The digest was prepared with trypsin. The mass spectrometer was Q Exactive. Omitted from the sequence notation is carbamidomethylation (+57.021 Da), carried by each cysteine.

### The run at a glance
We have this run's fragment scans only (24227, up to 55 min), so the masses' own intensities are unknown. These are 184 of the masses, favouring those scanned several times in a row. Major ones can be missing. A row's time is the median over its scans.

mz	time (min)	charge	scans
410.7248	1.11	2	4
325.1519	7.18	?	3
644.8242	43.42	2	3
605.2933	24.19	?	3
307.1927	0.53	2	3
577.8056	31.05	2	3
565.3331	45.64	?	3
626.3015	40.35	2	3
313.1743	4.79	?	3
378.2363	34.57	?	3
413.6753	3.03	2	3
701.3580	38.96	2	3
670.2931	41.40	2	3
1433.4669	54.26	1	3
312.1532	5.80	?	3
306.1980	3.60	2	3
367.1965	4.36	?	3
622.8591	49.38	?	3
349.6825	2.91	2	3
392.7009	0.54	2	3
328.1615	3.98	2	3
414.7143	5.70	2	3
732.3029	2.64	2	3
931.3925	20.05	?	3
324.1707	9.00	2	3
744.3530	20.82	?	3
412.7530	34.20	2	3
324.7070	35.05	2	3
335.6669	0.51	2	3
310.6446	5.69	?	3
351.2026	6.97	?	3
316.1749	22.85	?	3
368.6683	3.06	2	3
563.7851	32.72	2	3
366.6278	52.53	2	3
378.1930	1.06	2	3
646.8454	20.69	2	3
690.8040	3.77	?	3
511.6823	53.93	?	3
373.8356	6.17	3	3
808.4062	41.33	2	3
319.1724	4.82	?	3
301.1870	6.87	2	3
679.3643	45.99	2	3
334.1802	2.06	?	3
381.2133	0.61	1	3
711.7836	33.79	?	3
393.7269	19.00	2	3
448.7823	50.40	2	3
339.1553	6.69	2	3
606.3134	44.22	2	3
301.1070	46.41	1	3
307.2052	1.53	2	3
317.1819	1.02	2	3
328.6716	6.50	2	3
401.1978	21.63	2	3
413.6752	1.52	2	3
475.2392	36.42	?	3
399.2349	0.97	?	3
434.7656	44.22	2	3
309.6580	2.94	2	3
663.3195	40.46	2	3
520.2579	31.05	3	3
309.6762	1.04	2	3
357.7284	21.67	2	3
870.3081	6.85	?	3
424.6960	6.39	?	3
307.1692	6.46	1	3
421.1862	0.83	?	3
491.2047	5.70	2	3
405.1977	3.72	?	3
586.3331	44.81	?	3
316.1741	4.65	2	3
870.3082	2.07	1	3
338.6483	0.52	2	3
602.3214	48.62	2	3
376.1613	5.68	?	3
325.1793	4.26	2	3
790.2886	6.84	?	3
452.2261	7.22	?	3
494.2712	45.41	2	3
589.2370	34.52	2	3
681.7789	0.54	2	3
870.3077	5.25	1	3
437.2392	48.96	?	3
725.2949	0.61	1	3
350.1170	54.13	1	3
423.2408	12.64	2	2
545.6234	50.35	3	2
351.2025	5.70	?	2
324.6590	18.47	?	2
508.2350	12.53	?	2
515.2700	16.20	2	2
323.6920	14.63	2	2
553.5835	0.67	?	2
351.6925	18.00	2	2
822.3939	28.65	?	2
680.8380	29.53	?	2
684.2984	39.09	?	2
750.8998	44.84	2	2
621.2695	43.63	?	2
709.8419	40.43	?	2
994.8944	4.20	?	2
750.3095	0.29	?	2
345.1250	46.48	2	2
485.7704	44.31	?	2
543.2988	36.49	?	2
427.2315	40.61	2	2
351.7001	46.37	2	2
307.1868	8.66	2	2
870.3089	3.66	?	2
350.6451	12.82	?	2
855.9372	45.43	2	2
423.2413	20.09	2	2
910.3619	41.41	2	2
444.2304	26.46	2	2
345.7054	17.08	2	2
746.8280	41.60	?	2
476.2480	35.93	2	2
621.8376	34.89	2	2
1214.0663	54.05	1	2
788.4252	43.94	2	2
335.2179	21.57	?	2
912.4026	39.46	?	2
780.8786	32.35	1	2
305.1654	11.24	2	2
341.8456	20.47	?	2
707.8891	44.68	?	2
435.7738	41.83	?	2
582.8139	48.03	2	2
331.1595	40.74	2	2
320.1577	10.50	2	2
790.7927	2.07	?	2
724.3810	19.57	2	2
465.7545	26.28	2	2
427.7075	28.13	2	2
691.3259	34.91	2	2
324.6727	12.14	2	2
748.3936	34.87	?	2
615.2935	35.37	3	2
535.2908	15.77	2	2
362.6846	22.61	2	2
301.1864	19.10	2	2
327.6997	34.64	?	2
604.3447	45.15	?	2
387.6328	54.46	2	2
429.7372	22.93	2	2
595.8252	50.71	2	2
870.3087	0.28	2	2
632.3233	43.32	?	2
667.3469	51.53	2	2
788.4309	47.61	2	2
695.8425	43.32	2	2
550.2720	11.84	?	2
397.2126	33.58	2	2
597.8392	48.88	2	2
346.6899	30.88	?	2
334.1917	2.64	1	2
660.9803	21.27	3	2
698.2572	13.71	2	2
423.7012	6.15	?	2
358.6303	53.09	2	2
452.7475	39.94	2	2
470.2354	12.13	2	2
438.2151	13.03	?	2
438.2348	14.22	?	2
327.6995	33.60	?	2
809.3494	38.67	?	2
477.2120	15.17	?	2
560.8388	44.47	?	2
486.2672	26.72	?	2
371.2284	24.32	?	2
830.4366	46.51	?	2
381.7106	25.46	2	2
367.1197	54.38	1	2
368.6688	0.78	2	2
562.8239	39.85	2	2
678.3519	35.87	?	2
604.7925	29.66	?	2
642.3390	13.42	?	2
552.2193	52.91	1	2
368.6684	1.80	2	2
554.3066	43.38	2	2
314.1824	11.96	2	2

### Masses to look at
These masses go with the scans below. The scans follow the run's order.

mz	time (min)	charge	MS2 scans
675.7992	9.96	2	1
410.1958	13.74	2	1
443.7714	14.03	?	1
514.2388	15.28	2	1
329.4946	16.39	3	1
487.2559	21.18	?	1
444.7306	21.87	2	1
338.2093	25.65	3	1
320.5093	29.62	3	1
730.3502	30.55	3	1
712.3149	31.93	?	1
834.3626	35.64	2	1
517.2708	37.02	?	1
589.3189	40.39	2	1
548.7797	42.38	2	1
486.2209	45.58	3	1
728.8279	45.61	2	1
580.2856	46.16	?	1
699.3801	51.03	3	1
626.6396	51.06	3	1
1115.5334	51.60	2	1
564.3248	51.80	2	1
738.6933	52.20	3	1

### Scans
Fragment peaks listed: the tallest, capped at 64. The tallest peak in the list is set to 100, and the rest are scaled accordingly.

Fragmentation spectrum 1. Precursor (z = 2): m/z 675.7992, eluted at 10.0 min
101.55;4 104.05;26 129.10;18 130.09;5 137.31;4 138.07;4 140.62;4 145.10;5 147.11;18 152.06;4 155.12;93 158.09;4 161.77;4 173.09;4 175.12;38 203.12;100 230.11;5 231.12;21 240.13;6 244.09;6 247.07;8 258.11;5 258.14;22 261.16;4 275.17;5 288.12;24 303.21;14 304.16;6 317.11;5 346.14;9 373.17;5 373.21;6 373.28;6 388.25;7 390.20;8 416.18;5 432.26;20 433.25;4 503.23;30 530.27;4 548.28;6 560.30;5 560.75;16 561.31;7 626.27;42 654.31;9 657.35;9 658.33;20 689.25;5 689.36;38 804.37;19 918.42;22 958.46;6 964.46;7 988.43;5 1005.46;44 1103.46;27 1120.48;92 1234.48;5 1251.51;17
Call: VMDSNDQEKER
Chance of being right: 0.99
Lower-ranked matches: nothing close
Assignments: imm. M 104.05; y1-NH3 158.09; y1 175.12; a2 203.12; internal QE-CO 230.11; b2 231.12; internal EK-H2O 240.13; internal DQ 244.09; internal MD 247.07; internal QE 258.11; internal EK 258.14; y2 304.16; internal DSN 317.11; b3 346.14; y3 432.26; y8++ 503.23; y9++ 560.75; y10++ 626.27; y5 689.36; y6 804.37; y7 918.42; y8-NH3 988.43; y8 1005.46; y9-NH3 1103.46; y9 1120.48; y10-NH3 1234.48; y10 1251.51

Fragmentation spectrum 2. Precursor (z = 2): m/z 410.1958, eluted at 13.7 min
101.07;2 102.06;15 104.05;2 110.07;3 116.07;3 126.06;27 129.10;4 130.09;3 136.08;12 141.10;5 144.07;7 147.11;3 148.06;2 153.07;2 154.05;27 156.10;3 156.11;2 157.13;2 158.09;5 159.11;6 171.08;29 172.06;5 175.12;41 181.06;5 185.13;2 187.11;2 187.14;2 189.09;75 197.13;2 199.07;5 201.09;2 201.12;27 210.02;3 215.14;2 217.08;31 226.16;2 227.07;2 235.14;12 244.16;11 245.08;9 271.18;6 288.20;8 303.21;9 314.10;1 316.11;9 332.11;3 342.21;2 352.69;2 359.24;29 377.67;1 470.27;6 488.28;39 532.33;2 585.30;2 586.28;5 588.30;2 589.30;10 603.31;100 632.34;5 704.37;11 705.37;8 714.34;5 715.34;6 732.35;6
Call: SEDEAIR
Chance of being right: 0.99
Lower-ranked matches: nothing close
Assignments: imm. E 102.06; internal AI-CO 157.13; y1-NH3 158.09; y1 175.12; internal AI 185.13; a2 189.09; b2-H2O 199.07; internal EA 201.09; b2 217.08; internal ED-H2O 227.07; internal ED 245.08; y2-NH3 271.18; y2 288.20; b3-H2O 314.10; internal DEA 316.11; b3 332.11; y3-NH3 342.21; y3 359.24; y4-H2O 470.27; y4 488.28; y5-H2O 585.30; y5-NH3 586.28; y5 603.31; y6-H2O 714.34; y6 732.35

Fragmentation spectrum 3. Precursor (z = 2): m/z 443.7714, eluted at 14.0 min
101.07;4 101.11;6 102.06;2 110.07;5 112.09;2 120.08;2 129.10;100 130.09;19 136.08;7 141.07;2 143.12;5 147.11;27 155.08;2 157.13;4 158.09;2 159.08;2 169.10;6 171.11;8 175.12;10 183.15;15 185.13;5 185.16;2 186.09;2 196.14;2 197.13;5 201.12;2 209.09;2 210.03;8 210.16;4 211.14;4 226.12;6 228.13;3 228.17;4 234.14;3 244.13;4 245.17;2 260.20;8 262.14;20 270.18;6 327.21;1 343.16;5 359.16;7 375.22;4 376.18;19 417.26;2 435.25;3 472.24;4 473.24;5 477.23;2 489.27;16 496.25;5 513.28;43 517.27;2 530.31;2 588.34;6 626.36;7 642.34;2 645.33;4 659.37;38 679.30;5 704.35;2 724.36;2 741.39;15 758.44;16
Call: KVAVINDK
Chance of being right: 0.99
Lower-ranked matches: nothing close
Assignments: a1 101.11; y1-H2O 129.10; y1-NH3 130.09; y1 147.11; b2-H2O 210.16; b2-NH3 211.14; b2 228.17; y2-H2O 244.13; y2 262.14; internal VAV 270.18; internal IND 343.16; y3-NH3 359.16; y3 376.18; y4-NH3 472.24; y4 489.27; y5 588.34; y6-NH3 642.34; y6 659.37; y7 758.44

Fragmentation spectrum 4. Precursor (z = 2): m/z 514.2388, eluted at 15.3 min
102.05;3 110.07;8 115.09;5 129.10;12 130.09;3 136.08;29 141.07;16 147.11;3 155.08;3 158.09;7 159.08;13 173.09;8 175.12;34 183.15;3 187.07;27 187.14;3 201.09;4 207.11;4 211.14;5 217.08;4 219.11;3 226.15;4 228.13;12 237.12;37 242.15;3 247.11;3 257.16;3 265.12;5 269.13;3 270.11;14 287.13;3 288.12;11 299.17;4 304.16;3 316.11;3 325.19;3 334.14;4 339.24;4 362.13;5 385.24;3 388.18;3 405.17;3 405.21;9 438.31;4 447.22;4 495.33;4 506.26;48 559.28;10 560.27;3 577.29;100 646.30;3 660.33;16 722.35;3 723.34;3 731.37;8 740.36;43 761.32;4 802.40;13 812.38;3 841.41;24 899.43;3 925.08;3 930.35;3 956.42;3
Call: ADTYATTER
Chance of being right: 0.99
Lower-ranked matches: nothing close
Assignments: imm. E 102.05; imm. Y 136.08; internal AT-H2O 155.08; y1-NH3 158.09; a2 159.08; internal AT 173.09; y1 175.12; b2 187.07; internal DT 217.08; internal TY-CO 237.12; internal TY-H2O 247.11; internal TY 265.12; b3-H2O 270.11; y2-NH3 287.13; b3 288.12; y2 304.16; y3-NH3 388.18; y3 405.21; y4 506.26; y5-H2O 559.28; y5-NH3 560.27; y5 577.29; y6-H2O 722.35; y6 740.36; y7 841.41; y8 956.42

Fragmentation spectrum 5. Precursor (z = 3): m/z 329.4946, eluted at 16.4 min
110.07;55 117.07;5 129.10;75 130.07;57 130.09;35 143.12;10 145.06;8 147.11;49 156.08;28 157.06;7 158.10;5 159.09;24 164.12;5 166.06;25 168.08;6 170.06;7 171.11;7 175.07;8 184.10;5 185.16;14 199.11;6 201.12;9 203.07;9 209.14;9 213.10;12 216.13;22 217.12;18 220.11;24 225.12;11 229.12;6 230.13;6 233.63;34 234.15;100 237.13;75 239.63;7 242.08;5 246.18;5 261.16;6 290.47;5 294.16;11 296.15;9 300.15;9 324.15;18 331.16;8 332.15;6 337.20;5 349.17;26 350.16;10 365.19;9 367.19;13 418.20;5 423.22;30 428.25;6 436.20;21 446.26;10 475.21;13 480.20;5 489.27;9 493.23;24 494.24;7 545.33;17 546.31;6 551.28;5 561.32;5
Call: VHWAGSDSK
Chance of being right: 0.99
Lower-ranked matches: nothing close
Assignments: imm. H 110.07; internal GS-CO 117.07; y1-H2O 129.10; y1-NH3 130.09; internal GS 145.06; y1 147.11; imm. W 159.09; internal SD-CO 175.07; internal SD 203.07; a2 209.14; y2-H2O 216.13; y2-NH3 217.12; y2 234.15; b2 237.13; internal HW-CO 296.15; internal HW 324.15; y3-H2O 331.16; y3 349.17; y4-H2O 418.20; b3 423.22; y4 436.20; y5-H2O 475.21; y5 493.23; b5 551.28

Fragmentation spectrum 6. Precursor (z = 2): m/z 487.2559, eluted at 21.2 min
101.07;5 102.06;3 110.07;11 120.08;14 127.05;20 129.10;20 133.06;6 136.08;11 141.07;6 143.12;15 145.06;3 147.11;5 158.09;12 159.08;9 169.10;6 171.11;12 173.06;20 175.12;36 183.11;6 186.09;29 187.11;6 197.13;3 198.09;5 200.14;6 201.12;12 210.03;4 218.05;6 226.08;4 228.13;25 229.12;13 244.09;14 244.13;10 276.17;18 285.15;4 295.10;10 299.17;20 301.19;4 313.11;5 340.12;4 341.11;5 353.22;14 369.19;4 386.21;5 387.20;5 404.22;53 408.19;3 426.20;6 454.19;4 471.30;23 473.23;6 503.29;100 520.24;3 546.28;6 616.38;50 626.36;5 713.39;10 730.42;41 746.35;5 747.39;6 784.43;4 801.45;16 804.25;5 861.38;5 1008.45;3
Call: GDANLVQTR
Chance of being right: 0.99
Lower-ranked matches: nothing close
Assignments: imm. Q 101.07; a2 145.06; y1-NH3 158.09; b2 173.06; y1 175.12; internal AN 186.09; internal NL-CO 200.14; b3-H2O 226.08; internal NL 228.13; b3 244.09; y2 276.17; internal ANL 299.17; b4-H2O 340.12; b4-NH3 341.11; y3-NH3 387.20; y3 404.22; b5-NH3 454.19; y4 503.29; y5 616.38; y6-NH3 713.39; y6 730.42; y7-NH3 784.43; y7 801.45

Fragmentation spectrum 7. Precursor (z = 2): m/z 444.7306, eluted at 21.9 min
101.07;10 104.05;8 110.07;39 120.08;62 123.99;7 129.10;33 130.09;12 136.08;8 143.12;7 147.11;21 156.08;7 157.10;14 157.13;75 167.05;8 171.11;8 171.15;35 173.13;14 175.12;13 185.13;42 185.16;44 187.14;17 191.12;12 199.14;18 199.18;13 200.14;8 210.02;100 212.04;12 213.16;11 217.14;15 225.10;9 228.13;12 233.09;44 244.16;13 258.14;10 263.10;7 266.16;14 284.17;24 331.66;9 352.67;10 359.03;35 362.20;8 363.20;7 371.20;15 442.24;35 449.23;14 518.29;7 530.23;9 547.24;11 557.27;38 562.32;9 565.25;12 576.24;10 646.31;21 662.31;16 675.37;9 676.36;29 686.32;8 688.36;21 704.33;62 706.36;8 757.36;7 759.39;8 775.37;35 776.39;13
Call: LAFDASHK
Chance of being right: 0.99
Lower-ranked matches: nothing close
Assignments: imm. H 110.07; imm. F 120.08; y1-H2O 129.10; y1-NH3 130.09; y1 147.11; a2 157.13; b2 185.13; y2-H2O 266.16; y2 284.17; y6++ 352.67; y3 371.20; y4 442.24; y5 557.27; y6-H2O 686.32; y6 704.33; y7-H2O 757.36; y7 775.37

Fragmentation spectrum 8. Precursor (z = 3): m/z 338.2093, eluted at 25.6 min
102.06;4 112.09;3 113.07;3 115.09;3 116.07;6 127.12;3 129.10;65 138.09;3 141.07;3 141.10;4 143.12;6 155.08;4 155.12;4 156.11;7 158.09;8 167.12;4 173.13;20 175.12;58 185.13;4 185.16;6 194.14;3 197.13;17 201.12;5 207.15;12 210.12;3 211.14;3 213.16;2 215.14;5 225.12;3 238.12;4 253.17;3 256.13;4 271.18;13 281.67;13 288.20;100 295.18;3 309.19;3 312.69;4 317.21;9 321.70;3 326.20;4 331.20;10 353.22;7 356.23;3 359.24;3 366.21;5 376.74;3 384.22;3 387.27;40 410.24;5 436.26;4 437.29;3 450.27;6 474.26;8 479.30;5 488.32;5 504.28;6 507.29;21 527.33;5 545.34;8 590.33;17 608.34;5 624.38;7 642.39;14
Call: ELKPGTVIR
Chance of being right: 0.99
Lower-ranked matches: nothing close
Assignments: a1 102.06; imm. R-NH3 112.09; internal PG 155.08; y1-NH3 158.09; internal TV-CO 173.13; y1 175.12; internal VI-CO 185.16; y3++ 194.14; internal TV 201.12; internal VI 213.16; a2 215.14; b2-H2O 225.12; internal PGT-H2O 238.12; internal PGT 256.13; y2-NH3 271.18; y2 288.20; y6-H2O++ 312.69; y6++ 321.70; b3-H2O 353.22; y7-H2O++ 376.74; internal KPGT 384.22; y3 387.27; b4-H2O 450.27; y4 488.32; b5-H2O 507.29; y5-H2O 527.33; y5 545.34; b6-H2O 608.34; y6-H2O 624.38; y6 642.39

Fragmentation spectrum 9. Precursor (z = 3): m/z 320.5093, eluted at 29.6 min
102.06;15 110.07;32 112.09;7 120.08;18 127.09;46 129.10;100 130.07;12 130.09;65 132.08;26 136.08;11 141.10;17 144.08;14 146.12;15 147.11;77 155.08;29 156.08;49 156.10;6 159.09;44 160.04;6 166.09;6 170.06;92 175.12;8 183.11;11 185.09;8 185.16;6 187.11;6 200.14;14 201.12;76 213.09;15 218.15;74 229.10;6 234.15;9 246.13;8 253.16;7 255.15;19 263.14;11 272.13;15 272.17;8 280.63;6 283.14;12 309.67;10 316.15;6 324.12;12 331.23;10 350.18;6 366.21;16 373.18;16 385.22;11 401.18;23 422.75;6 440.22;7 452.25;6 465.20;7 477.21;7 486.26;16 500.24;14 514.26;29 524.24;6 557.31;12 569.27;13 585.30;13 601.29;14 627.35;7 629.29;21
Call: DLRDEIAK
Chance of being right: 0.98
Lower-ranked matches: nothing close
Assignments: imm. E 102.06; imm. R-NH3 112.09; y1-H2O 129.10; y1-NH3 130.09; y1 147.11; y2-H2O 200.14; a2 201.12; y2 218.15; y3 331.23; y6++ 366.21; b3 385.22; internal RDE 401.18; y7++ 422.75; b4 500.24; internal LRDE 514.26; a5 601.29; b5 629.29

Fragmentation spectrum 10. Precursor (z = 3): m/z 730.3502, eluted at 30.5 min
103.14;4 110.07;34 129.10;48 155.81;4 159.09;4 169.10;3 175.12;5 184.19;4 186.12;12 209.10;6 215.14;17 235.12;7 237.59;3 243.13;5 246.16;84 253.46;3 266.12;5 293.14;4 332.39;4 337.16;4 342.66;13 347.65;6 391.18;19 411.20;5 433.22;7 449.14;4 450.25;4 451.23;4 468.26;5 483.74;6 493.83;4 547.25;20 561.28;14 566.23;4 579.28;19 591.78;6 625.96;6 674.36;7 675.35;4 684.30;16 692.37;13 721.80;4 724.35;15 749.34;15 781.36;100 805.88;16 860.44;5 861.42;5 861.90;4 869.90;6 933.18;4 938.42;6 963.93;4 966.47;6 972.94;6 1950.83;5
Call: not identified

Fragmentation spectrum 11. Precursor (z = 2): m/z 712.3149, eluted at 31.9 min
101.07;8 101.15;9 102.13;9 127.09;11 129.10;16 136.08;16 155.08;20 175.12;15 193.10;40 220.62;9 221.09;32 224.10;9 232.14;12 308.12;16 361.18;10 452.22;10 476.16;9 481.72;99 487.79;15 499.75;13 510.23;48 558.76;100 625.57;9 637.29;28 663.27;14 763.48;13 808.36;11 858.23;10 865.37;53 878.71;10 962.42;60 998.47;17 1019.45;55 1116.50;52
Call: GYSPGPGGNFEEGR
Chance of being right: 0.99
Lower-ranked matches: nothing close
Assignments: internal PG-CO 127.09; imm. Y 136.08; internal PG 155.08; y1 175.12; a2 193.10; b2 221.09; y2 232.14; b3 308.12; y3 361.18; y9++ 481.72; y10++ 510.23; y11++ 558.76; y5 637.29; y7 808.36; y8 865.37; y9 962.42; y10 1019.45; y11 1116.50

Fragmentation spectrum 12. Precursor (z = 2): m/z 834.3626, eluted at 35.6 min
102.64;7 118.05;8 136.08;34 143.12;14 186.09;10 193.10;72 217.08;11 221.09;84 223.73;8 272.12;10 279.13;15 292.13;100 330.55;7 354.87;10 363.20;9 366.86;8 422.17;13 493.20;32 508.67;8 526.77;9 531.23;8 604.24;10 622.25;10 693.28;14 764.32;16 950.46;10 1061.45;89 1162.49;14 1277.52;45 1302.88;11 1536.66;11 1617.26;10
Call: GYAVDTPEAAAEACDK
Chance of being right: 0.99
Lower-ranked matches: nothing close
Assignments: imm. Y 136.08; a2 193.10; internal DT 217.08; b2 221.09; internal EAA 272.12; b3 292.13; y3 422.17; y4 493.20; y10++ 531.23; y5-H2O 604.24; y5 622.25; y6 693.28; y7 764.32; y10 1061.45; y11 1162.49; y12 1277.52

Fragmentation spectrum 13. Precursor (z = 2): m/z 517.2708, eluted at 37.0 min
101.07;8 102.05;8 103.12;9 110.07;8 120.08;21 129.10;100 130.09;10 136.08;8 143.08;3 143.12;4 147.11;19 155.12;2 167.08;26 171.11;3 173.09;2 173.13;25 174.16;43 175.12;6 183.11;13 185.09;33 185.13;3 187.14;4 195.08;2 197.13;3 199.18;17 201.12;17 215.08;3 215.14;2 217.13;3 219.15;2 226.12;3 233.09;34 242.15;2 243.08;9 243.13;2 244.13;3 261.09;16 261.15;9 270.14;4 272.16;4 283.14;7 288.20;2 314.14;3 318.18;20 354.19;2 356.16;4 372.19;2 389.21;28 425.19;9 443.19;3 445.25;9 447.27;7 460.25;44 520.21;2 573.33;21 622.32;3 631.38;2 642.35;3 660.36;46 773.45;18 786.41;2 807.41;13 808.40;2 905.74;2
Call: EMLSIAAGNK
Chance of being right: 0.99
Lower-ranked matches: nothing close
Assignments: a1 102.05; y1-H2O 129.10; y1-NH3 130.09; y1 147.11; a2 233.09; b2-H2O 243.08; y2-NH3 244.13; b2 261.09; y2 261.15; internal SIA 272.16; internal AAGN 314.14; y3 318.18; b3-H2O 356.16; y4-NH3 372.19; y4 389.21; b4-H2O 443.19; y5 460.25; y6 573.33; y7-H2O 642.35; y7 660.36; y8 773.45

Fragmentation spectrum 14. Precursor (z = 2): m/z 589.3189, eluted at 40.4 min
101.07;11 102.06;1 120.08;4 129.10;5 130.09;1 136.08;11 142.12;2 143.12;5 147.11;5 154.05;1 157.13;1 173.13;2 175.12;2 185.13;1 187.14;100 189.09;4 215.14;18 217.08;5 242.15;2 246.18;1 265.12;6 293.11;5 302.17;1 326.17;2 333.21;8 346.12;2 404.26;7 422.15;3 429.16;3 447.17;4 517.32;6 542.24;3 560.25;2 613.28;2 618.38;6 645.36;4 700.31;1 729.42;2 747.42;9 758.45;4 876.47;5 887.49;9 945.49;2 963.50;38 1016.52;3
Call: TLSEETLASVK
Chance of being right: 0.99
Lower-ranked matches: nothing close
Assignments: imm. E 102.06; y1-H2O 129.10; y1-NH3 130.09; y1 147.11; internal LA-CO 157.13; internal LA 185.13; a2 187.14; internal SE-CO 189.09; b2 215.14; internal SE 217.08; y2 246.18; b3 302.17; y3 333.21; internal SEE 346.12; internal SEET 447.17; b5-H2O 542.24; b5 560.25; y6 618.38; y7-H2O 729.42; y7 747.42; y8 876.47; y9-H2O 945.49; y9 963.50

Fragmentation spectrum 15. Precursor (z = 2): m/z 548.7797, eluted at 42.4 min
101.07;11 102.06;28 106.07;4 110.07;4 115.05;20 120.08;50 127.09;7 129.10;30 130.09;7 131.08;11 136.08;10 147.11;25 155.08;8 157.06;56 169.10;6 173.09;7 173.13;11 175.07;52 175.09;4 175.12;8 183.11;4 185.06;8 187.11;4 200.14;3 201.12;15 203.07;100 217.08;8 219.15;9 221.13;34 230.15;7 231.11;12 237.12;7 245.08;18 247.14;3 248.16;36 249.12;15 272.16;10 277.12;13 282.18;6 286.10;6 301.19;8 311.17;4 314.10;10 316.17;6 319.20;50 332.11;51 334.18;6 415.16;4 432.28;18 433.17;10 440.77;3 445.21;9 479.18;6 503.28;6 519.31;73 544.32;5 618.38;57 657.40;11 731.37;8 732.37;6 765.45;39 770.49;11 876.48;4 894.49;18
Call: SDEFVSIATK
Chance of being right: 0.99
Lower-ranked matches: nothing close
Assignments: imm. E 102.06; imm. F 120.08; y1-H2O 129.10; y1-NH3 130.09; y1 147.11; internal AT-H2O 155.08; internal VS-H2O 169.10; internal AT 173.09; internal SI-CO 173.13; a2 175.07; internal SI-H2O 183.11; b2-H2O 185.06; internal VS 187.11; internal SI 201.12; b2 203.07; internal DE-CO 217.08; internal FV-CO 219.15; y2-H2O 230.15; internal DE 245.08; internal FV 247.14; y2 248.16; internal EF-CO 249.12; internal SIA 272.16; internal EF 277.12; y3-H2O 301.19; b3-H2O 314.10; internal FVS-H2O 316.17; y3 319.20; b3 332.11; internal FVS 334.18; y4 432.28; b4 479.18; y5 519.31; y6 618.38; y7 765.45; y8-H2O 876.48; y8 894.49

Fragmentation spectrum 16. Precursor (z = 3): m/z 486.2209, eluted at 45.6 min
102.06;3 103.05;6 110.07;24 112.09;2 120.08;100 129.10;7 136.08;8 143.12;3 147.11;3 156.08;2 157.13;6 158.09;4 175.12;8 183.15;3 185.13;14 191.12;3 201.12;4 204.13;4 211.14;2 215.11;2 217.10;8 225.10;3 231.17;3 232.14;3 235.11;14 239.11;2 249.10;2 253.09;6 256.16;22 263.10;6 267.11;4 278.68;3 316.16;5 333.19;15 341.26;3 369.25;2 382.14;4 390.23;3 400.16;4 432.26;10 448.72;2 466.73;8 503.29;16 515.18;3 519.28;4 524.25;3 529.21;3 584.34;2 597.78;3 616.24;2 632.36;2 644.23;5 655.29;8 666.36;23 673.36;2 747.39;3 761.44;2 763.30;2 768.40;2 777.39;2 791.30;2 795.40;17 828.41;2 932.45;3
Call: FDFDHEYAVTGR
Chance of being right: 0.99
Lower-ranked matches: nothing close
Assignments: imm. E 102.06; imm. H 110.07; imm. R-NH3 112.09; imm. F 120.08; imm. Y 136.08; y1-NH3 158.09; y1 175.12; internal VT 201.12; y2-NH3 215.11; internal DH-CO 225.10; y2 232.14; a2 235.11; internal HE-CO 239.11; internal HE-H2O 249.10; internal DH 253.09; b2 263.10; internal HE 267.11; y3-NH3 316.16; y3 333.19; internal FDH 400.16; y4 432.26; y8++ 466.73; y5 503.29; y9++ 524.25; internal FDHE 529.21; y10++ 597.78; y11++ 655.29; y6 666.36; a6 763.30; y7-H2O 777.39; b6 791.30; y7 795.40; y8 932.45

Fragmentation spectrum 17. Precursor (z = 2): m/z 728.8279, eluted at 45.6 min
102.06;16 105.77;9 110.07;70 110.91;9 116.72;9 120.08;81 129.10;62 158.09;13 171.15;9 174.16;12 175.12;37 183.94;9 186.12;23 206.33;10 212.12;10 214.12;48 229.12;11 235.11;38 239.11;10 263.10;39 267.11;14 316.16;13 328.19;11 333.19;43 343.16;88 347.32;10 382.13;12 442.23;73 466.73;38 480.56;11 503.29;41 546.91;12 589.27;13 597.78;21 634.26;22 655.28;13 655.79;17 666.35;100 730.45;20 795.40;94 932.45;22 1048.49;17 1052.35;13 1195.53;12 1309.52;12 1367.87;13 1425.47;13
The same neutral mass as scan 16, at another charge and at about the same time. The peaks in common include that scan's y3, y5, y6, y7, y8, y8++, y10++ and y11++.
Call: FDFDHEYAVTGR
Chance of being right: 0.99
Lower-ranked matches: nothing close
Assignments: imm. E 102.06; imm. H 110.07; imm. F 120.08; y1-NH3 158.09; y1 175.12; a2 235.11; internal HE-CO 239.11; b2 263.10; internal HE 267.11; y3-NH3 316.16; y3 333.19; internal DHE 382.13; y8++ 466.73; y5 503.29; y10-NH3++ 589.27; y10++ 597.78; y11++ 655.28; y6 666.35; y7 795.40; y8 932.45

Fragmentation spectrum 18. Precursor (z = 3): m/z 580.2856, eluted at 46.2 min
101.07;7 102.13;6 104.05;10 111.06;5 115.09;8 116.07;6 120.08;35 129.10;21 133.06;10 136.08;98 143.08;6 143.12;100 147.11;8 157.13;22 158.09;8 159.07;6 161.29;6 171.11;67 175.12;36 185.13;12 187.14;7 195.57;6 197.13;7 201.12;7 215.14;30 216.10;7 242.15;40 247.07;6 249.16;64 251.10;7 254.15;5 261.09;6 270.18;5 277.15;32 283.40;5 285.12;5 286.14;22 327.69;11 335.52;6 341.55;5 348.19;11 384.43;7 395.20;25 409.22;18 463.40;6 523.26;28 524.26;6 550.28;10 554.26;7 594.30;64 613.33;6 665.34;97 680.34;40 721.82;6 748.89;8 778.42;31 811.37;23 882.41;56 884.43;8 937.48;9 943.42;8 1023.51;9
Call: AVAVDMESGTIAAQGYR
Chance of being right: 0.99
Lower-ranked matches: nothing close
Assignments: imm. Q 101.07; imm. M 104.05; internal AA-CO 115.09; imm. Y 136.08; internal AA 143.08; a2 143.12; internal IA-CO 157.13; y1-NH3 158.09; internal GT 159.07; b2 171.11; y1 175.12; internal IA 185.13; internal TI-CO 187.14; internal TI-H2O 197.13; internal TI 215.14; b3 242.15; internal DM 247.07; internal ME 261.09; internal VAV 270.18; internal AVD 286.14; y3 395.20; y4 523.26; y5 594.30; y6 665.34; y7 778.42; b10-H2O 943.42; y10 1023.51

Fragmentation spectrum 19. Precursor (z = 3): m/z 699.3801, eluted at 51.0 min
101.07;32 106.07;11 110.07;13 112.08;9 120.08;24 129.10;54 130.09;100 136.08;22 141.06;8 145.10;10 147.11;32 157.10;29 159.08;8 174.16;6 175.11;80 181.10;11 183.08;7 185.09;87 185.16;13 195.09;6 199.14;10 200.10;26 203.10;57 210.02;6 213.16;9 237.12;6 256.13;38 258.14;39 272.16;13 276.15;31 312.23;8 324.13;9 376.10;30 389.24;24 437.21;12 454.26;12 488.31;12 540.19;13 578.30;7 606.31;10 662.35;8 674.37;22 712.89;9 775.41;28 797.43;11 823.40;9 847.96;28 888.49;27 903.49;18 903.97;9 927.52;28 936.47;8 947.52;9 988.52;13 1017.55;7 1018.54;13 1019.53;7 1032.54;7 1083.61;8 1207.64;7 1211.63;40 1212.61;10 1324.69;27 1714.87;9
Call: TTAQTGLVLGHEITGEVIEK
Chance of being right: 0.99
Lower-ranked matches: nothing close
Assignments: imm. Q 101.07; imm. H 110.07; y1-H2O 129.10; y1-NH3 130.09; internal TG-H2O 141.06; y1 147.11; internal TG 159.08; a2 175.11; b2-H2O 185.09; internal LV-CO 185.16; internal GH 195.09; internal AQ 200.10; b2 203.10; internal LV 213.16; b3-H2O 256.13; y2-H2O 258.14; internal TGL 272.16; y2 276.15; internal GHE 324.13; y3 389.24; internal LGHE 437.21; y4 488.31; y11++ 606.31; y6 674.37; y7 775.41; y15++ 797.43; y16++ 847.96; y8 888.49; y17-NH3++ 903.49; y18++ 947.52; y9 1017.55; y11 1211.63; y12 1324.69

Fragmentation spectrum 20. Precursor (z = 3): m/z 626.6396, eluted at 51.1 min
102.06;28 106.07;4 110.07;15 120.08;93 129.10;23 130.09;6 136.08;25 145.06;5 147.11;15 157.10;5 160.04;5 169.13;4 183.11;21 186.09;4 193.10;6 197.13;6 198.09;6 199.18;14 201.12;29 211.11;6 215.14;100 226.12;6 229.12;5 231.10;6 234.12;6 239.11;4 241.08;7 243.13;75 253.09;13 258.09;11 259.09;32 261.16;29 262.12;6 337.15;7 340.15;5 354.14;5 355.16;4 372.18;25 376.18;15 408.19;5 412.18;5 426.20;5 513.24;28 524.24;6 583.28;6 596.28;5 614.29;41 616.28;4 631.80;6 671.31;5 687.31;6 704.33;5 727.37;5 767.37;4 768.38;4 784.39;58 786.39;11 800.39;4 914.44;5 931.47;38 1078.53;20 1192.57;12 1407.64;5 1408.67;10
Call: IEEVGSANFFGITHDNK
Chance of being right: 0.99
Lower-ranked matches: nothing close
Assignments: imm. E 102.06; imm. H 110.07; imm. F 120.08; y1-H2O 129.10; y1-NH3 130.09; internal GS 145.06; y1 147.11; internal VG 157.10; internal AN 186.09; internal EV-CO 201.12; internal EV-H2O 211.11; a2 215.14; internal EV 229.12; internal EE-CO 231.10; internal NF-CO 234.12; internal TH 239.11; internal EE-H2O 241.08; b2 243.13; internal HD 253.09; internal EE 259.09; y2 261.16; internal NF 262.12; internal THD 354.14; b3 372.18; y3 376.18; y4 513.24; y5-H2O 596.28; y5 614.29; y13++ 704.33; y6 727.37; y7-NH3 767.37; y7 784.39; y8-NH3 914.44; y8 931.47; y9 1078.53; y10 1192.57

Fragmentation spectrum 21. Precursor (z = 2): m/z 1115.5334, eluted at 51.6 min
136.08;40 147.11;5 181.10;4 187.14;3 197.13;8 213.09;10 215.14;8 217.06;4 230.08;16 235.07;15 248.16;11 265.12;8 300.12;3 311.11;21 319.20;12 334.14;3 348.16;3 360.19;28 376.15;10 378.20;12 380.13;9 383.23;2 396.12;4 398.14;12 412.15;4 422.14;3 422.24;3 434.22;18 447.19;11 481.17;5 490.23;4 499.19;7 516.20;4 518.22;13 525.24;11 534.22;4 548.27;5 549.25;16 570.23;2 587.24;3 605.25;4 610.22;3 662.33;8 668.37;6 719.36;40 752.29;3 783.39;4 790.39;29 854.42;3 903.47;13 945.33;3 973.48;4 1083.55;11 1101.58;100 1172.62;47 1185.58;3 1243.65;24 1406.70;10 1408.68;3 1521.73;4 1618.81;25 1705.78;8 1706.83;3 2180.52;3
Call: ITYM[+15.9949]SPDYAAPTLAGLDDATK
Chance of being right: 0.99
Lower-ranked matches: nothing close
Assignments: imm. Y 136.08; y1 147.11; a2 187.14; b2-H2O 197.13; internal PD 213.09; b2 215.14; internal M[+15.9949]S-H2O 217.06; internal M[+15.9949]S 235.07; y2 248.16; internal TY 265.12; internal SPD 300.12; internal YM[+15.9949] 311.11; y3 319.20; b3-H2O 360.19; internal PDY 376.15; b3 378.20; internal YM[+15.9949]S-H2O 380.13; internal APTL 383.23; internal YM[+15.9949]S 398.14; internal TYM[+15.9949] 412.15; y4 434.22; internal PDYA 447.19; internal TYM[+15.9949]S 499.19; internal PDYAA 518.22; b4 525.24; y5 549.25; y6 662.33; y7 719.36; y8 790.39; y9 903.47; y11 1101.58; y12 1172.62; y13 1243.65; y14 1406.70; y15 1521.73; y16 1618.81

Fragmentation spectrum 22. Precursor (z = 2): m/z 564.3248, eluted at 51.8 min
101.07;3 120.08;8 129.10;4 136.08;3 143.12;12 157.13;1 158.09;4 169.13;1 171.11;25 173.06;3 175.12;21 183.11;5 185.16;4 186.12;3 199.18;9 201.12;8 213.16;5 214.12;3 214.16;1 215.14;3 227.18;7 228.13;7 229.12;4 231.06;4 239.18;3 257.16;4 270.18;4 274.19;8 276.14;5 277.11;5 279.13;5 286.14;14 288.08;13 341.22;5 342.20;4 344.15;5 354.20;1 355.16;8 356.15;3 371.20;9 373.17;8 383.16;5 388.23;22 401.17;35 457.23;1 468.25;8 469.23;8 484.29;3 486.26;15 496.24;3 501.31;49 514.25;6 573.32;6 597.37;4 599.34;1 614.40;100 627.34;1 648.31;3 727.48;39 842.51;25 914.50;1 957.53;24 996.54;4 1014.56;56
Call: LGDDILLNVR
Chance of being right: 0.99
Lower-ranked matches: nothing close
Assignments: a2 143.12; y1-NH3 158.09; b2 171.11; internal GD 173.06; y1 175.12; internal NV-CO 186.12; internal IL-CO 199.18; internal DI-CO 201.12; internal NV 214.12; internal IL 227.18; internal LN 228.13; internal DI 229.12; internal DD 231.06; y2-NH3 257.16; y2 274.19; b3 286.14; internal GDD 288.08; internal LLN 341.22; internal DIL 342.20; internal DDI 344.15; y3-NH3 371.20; a4 373.17; b4-H2O 383.16; y3 388.23; b4 401.17; internal DDIL 457.23; y4-NH3 484.29; a5 486.26; b5-H2O 496.24; y4 501.31; b5 514.25; y5-NH3 597.37; a6 599.34; y5 614.40; b6 627.34; y6 727.48; y7 842.51; y8 957.53; y9 1014.56

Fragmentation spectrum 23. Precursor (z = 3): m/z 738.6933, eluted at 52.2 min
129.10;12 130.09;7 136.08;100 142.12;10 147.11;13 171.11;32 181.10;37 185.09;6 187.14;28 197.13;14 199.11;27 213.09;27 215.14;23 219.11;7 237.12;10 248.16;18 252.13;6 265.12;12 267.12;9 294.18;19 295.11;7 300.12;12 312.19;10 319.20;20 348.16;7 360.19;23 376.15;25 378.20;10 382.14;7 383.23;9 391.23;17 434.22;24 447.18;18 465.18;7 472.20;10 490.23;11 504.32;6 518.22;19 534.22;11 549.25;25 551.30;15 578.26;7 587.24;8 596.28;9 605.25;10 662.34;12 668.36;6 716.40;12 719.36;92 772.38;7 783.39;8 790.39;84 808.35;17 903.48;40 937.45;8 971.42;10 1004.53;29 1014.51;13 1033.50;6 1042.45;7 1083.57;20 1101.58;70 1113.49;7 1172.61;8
Relative to scan 21, this peptide measures about 15.99 Da lighter. Recurring here: that scan's y4, y5, y6, y7, y8, y9, y11 and y12.
Call: ITYMSPDYAAPTLAGLDDATK
Chance of being right: 0.99
Lower-ranked matches: nothing close
Assignments: y1-H2O 129.10; y1-NH3 130.09; imm. Y 136.08; y1 147.11; internal GL 171.11; internal PT-H2O 181.10; internal SP 185.09; a2 187.14; b2-H2O 197.13; internal PT 199.11; internal PD 213.09; b2 215.14; internal TY-CO 237.12; y2 248.16; internal TY 265.12; internal YM-CO 267.12; internal PTL-H2O 294.18; internal YM 295.11; internal SPD 300.12; internal PTL 312.19; y3 319.20; b3-H2O 360.19; internal PDY 376.15; b3 378.20; internal YMS 382.14; internal APTL 383.23; y4 434.22; internal PDYAA 518.22; y5 549.25; y11++ 551.30; b5-H2O 578.26; b5 596.28; y6 662.34; y7 719.36; y8-H2O 772.38; y8 790.39; b7 808.35; y9 903.48; b8 971.42; y10 1004.53; b9 1042.45; y11-H2O 1083.57; y11 1101.58; b10 1113.49; y12 1172.61

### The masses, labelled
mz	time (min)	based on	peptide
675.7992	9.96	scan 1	VMDSNDQEKER
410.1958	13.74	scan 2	SEDEAIR
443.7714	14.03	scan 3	KVAVINDK
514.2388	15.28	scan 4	ADTYATTER
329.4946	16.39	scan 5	VHWAGSDSK
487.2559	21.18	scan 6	GDANLVQTR
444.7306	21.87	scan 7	LAFDASHK
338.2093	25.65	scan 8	ELKPGTVIR
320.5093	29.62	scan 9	DLRDEIAK
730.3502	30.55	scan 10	unknown
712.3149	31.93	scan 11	GYSPGPGGNFEEGR
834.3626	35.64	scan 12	GYAVDTPEAAAEACDK
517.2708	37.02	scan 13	EMLSIAAGNK
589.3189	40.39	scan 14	TLSEETLASVK
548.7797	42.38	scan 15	SDEFVSIATK
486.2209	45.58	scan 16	FDFDHEYAVTGR
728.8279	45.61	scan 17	FDFDHEYAVTGR
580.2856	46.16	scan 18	AVAVDMESGTIAAQGYR
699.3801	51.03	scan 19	TTAQTGLVLGHEITGEVIEK
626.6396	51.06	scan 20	IEEVGSANFFGITHDNK
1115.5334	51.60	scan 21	ITYM[+15.9949]SPDYAAPTLAGLDDATK
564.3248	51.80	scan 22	LGDDILLNVR
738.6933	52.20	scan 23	ITYMSPDYAAPTLAGLDDATK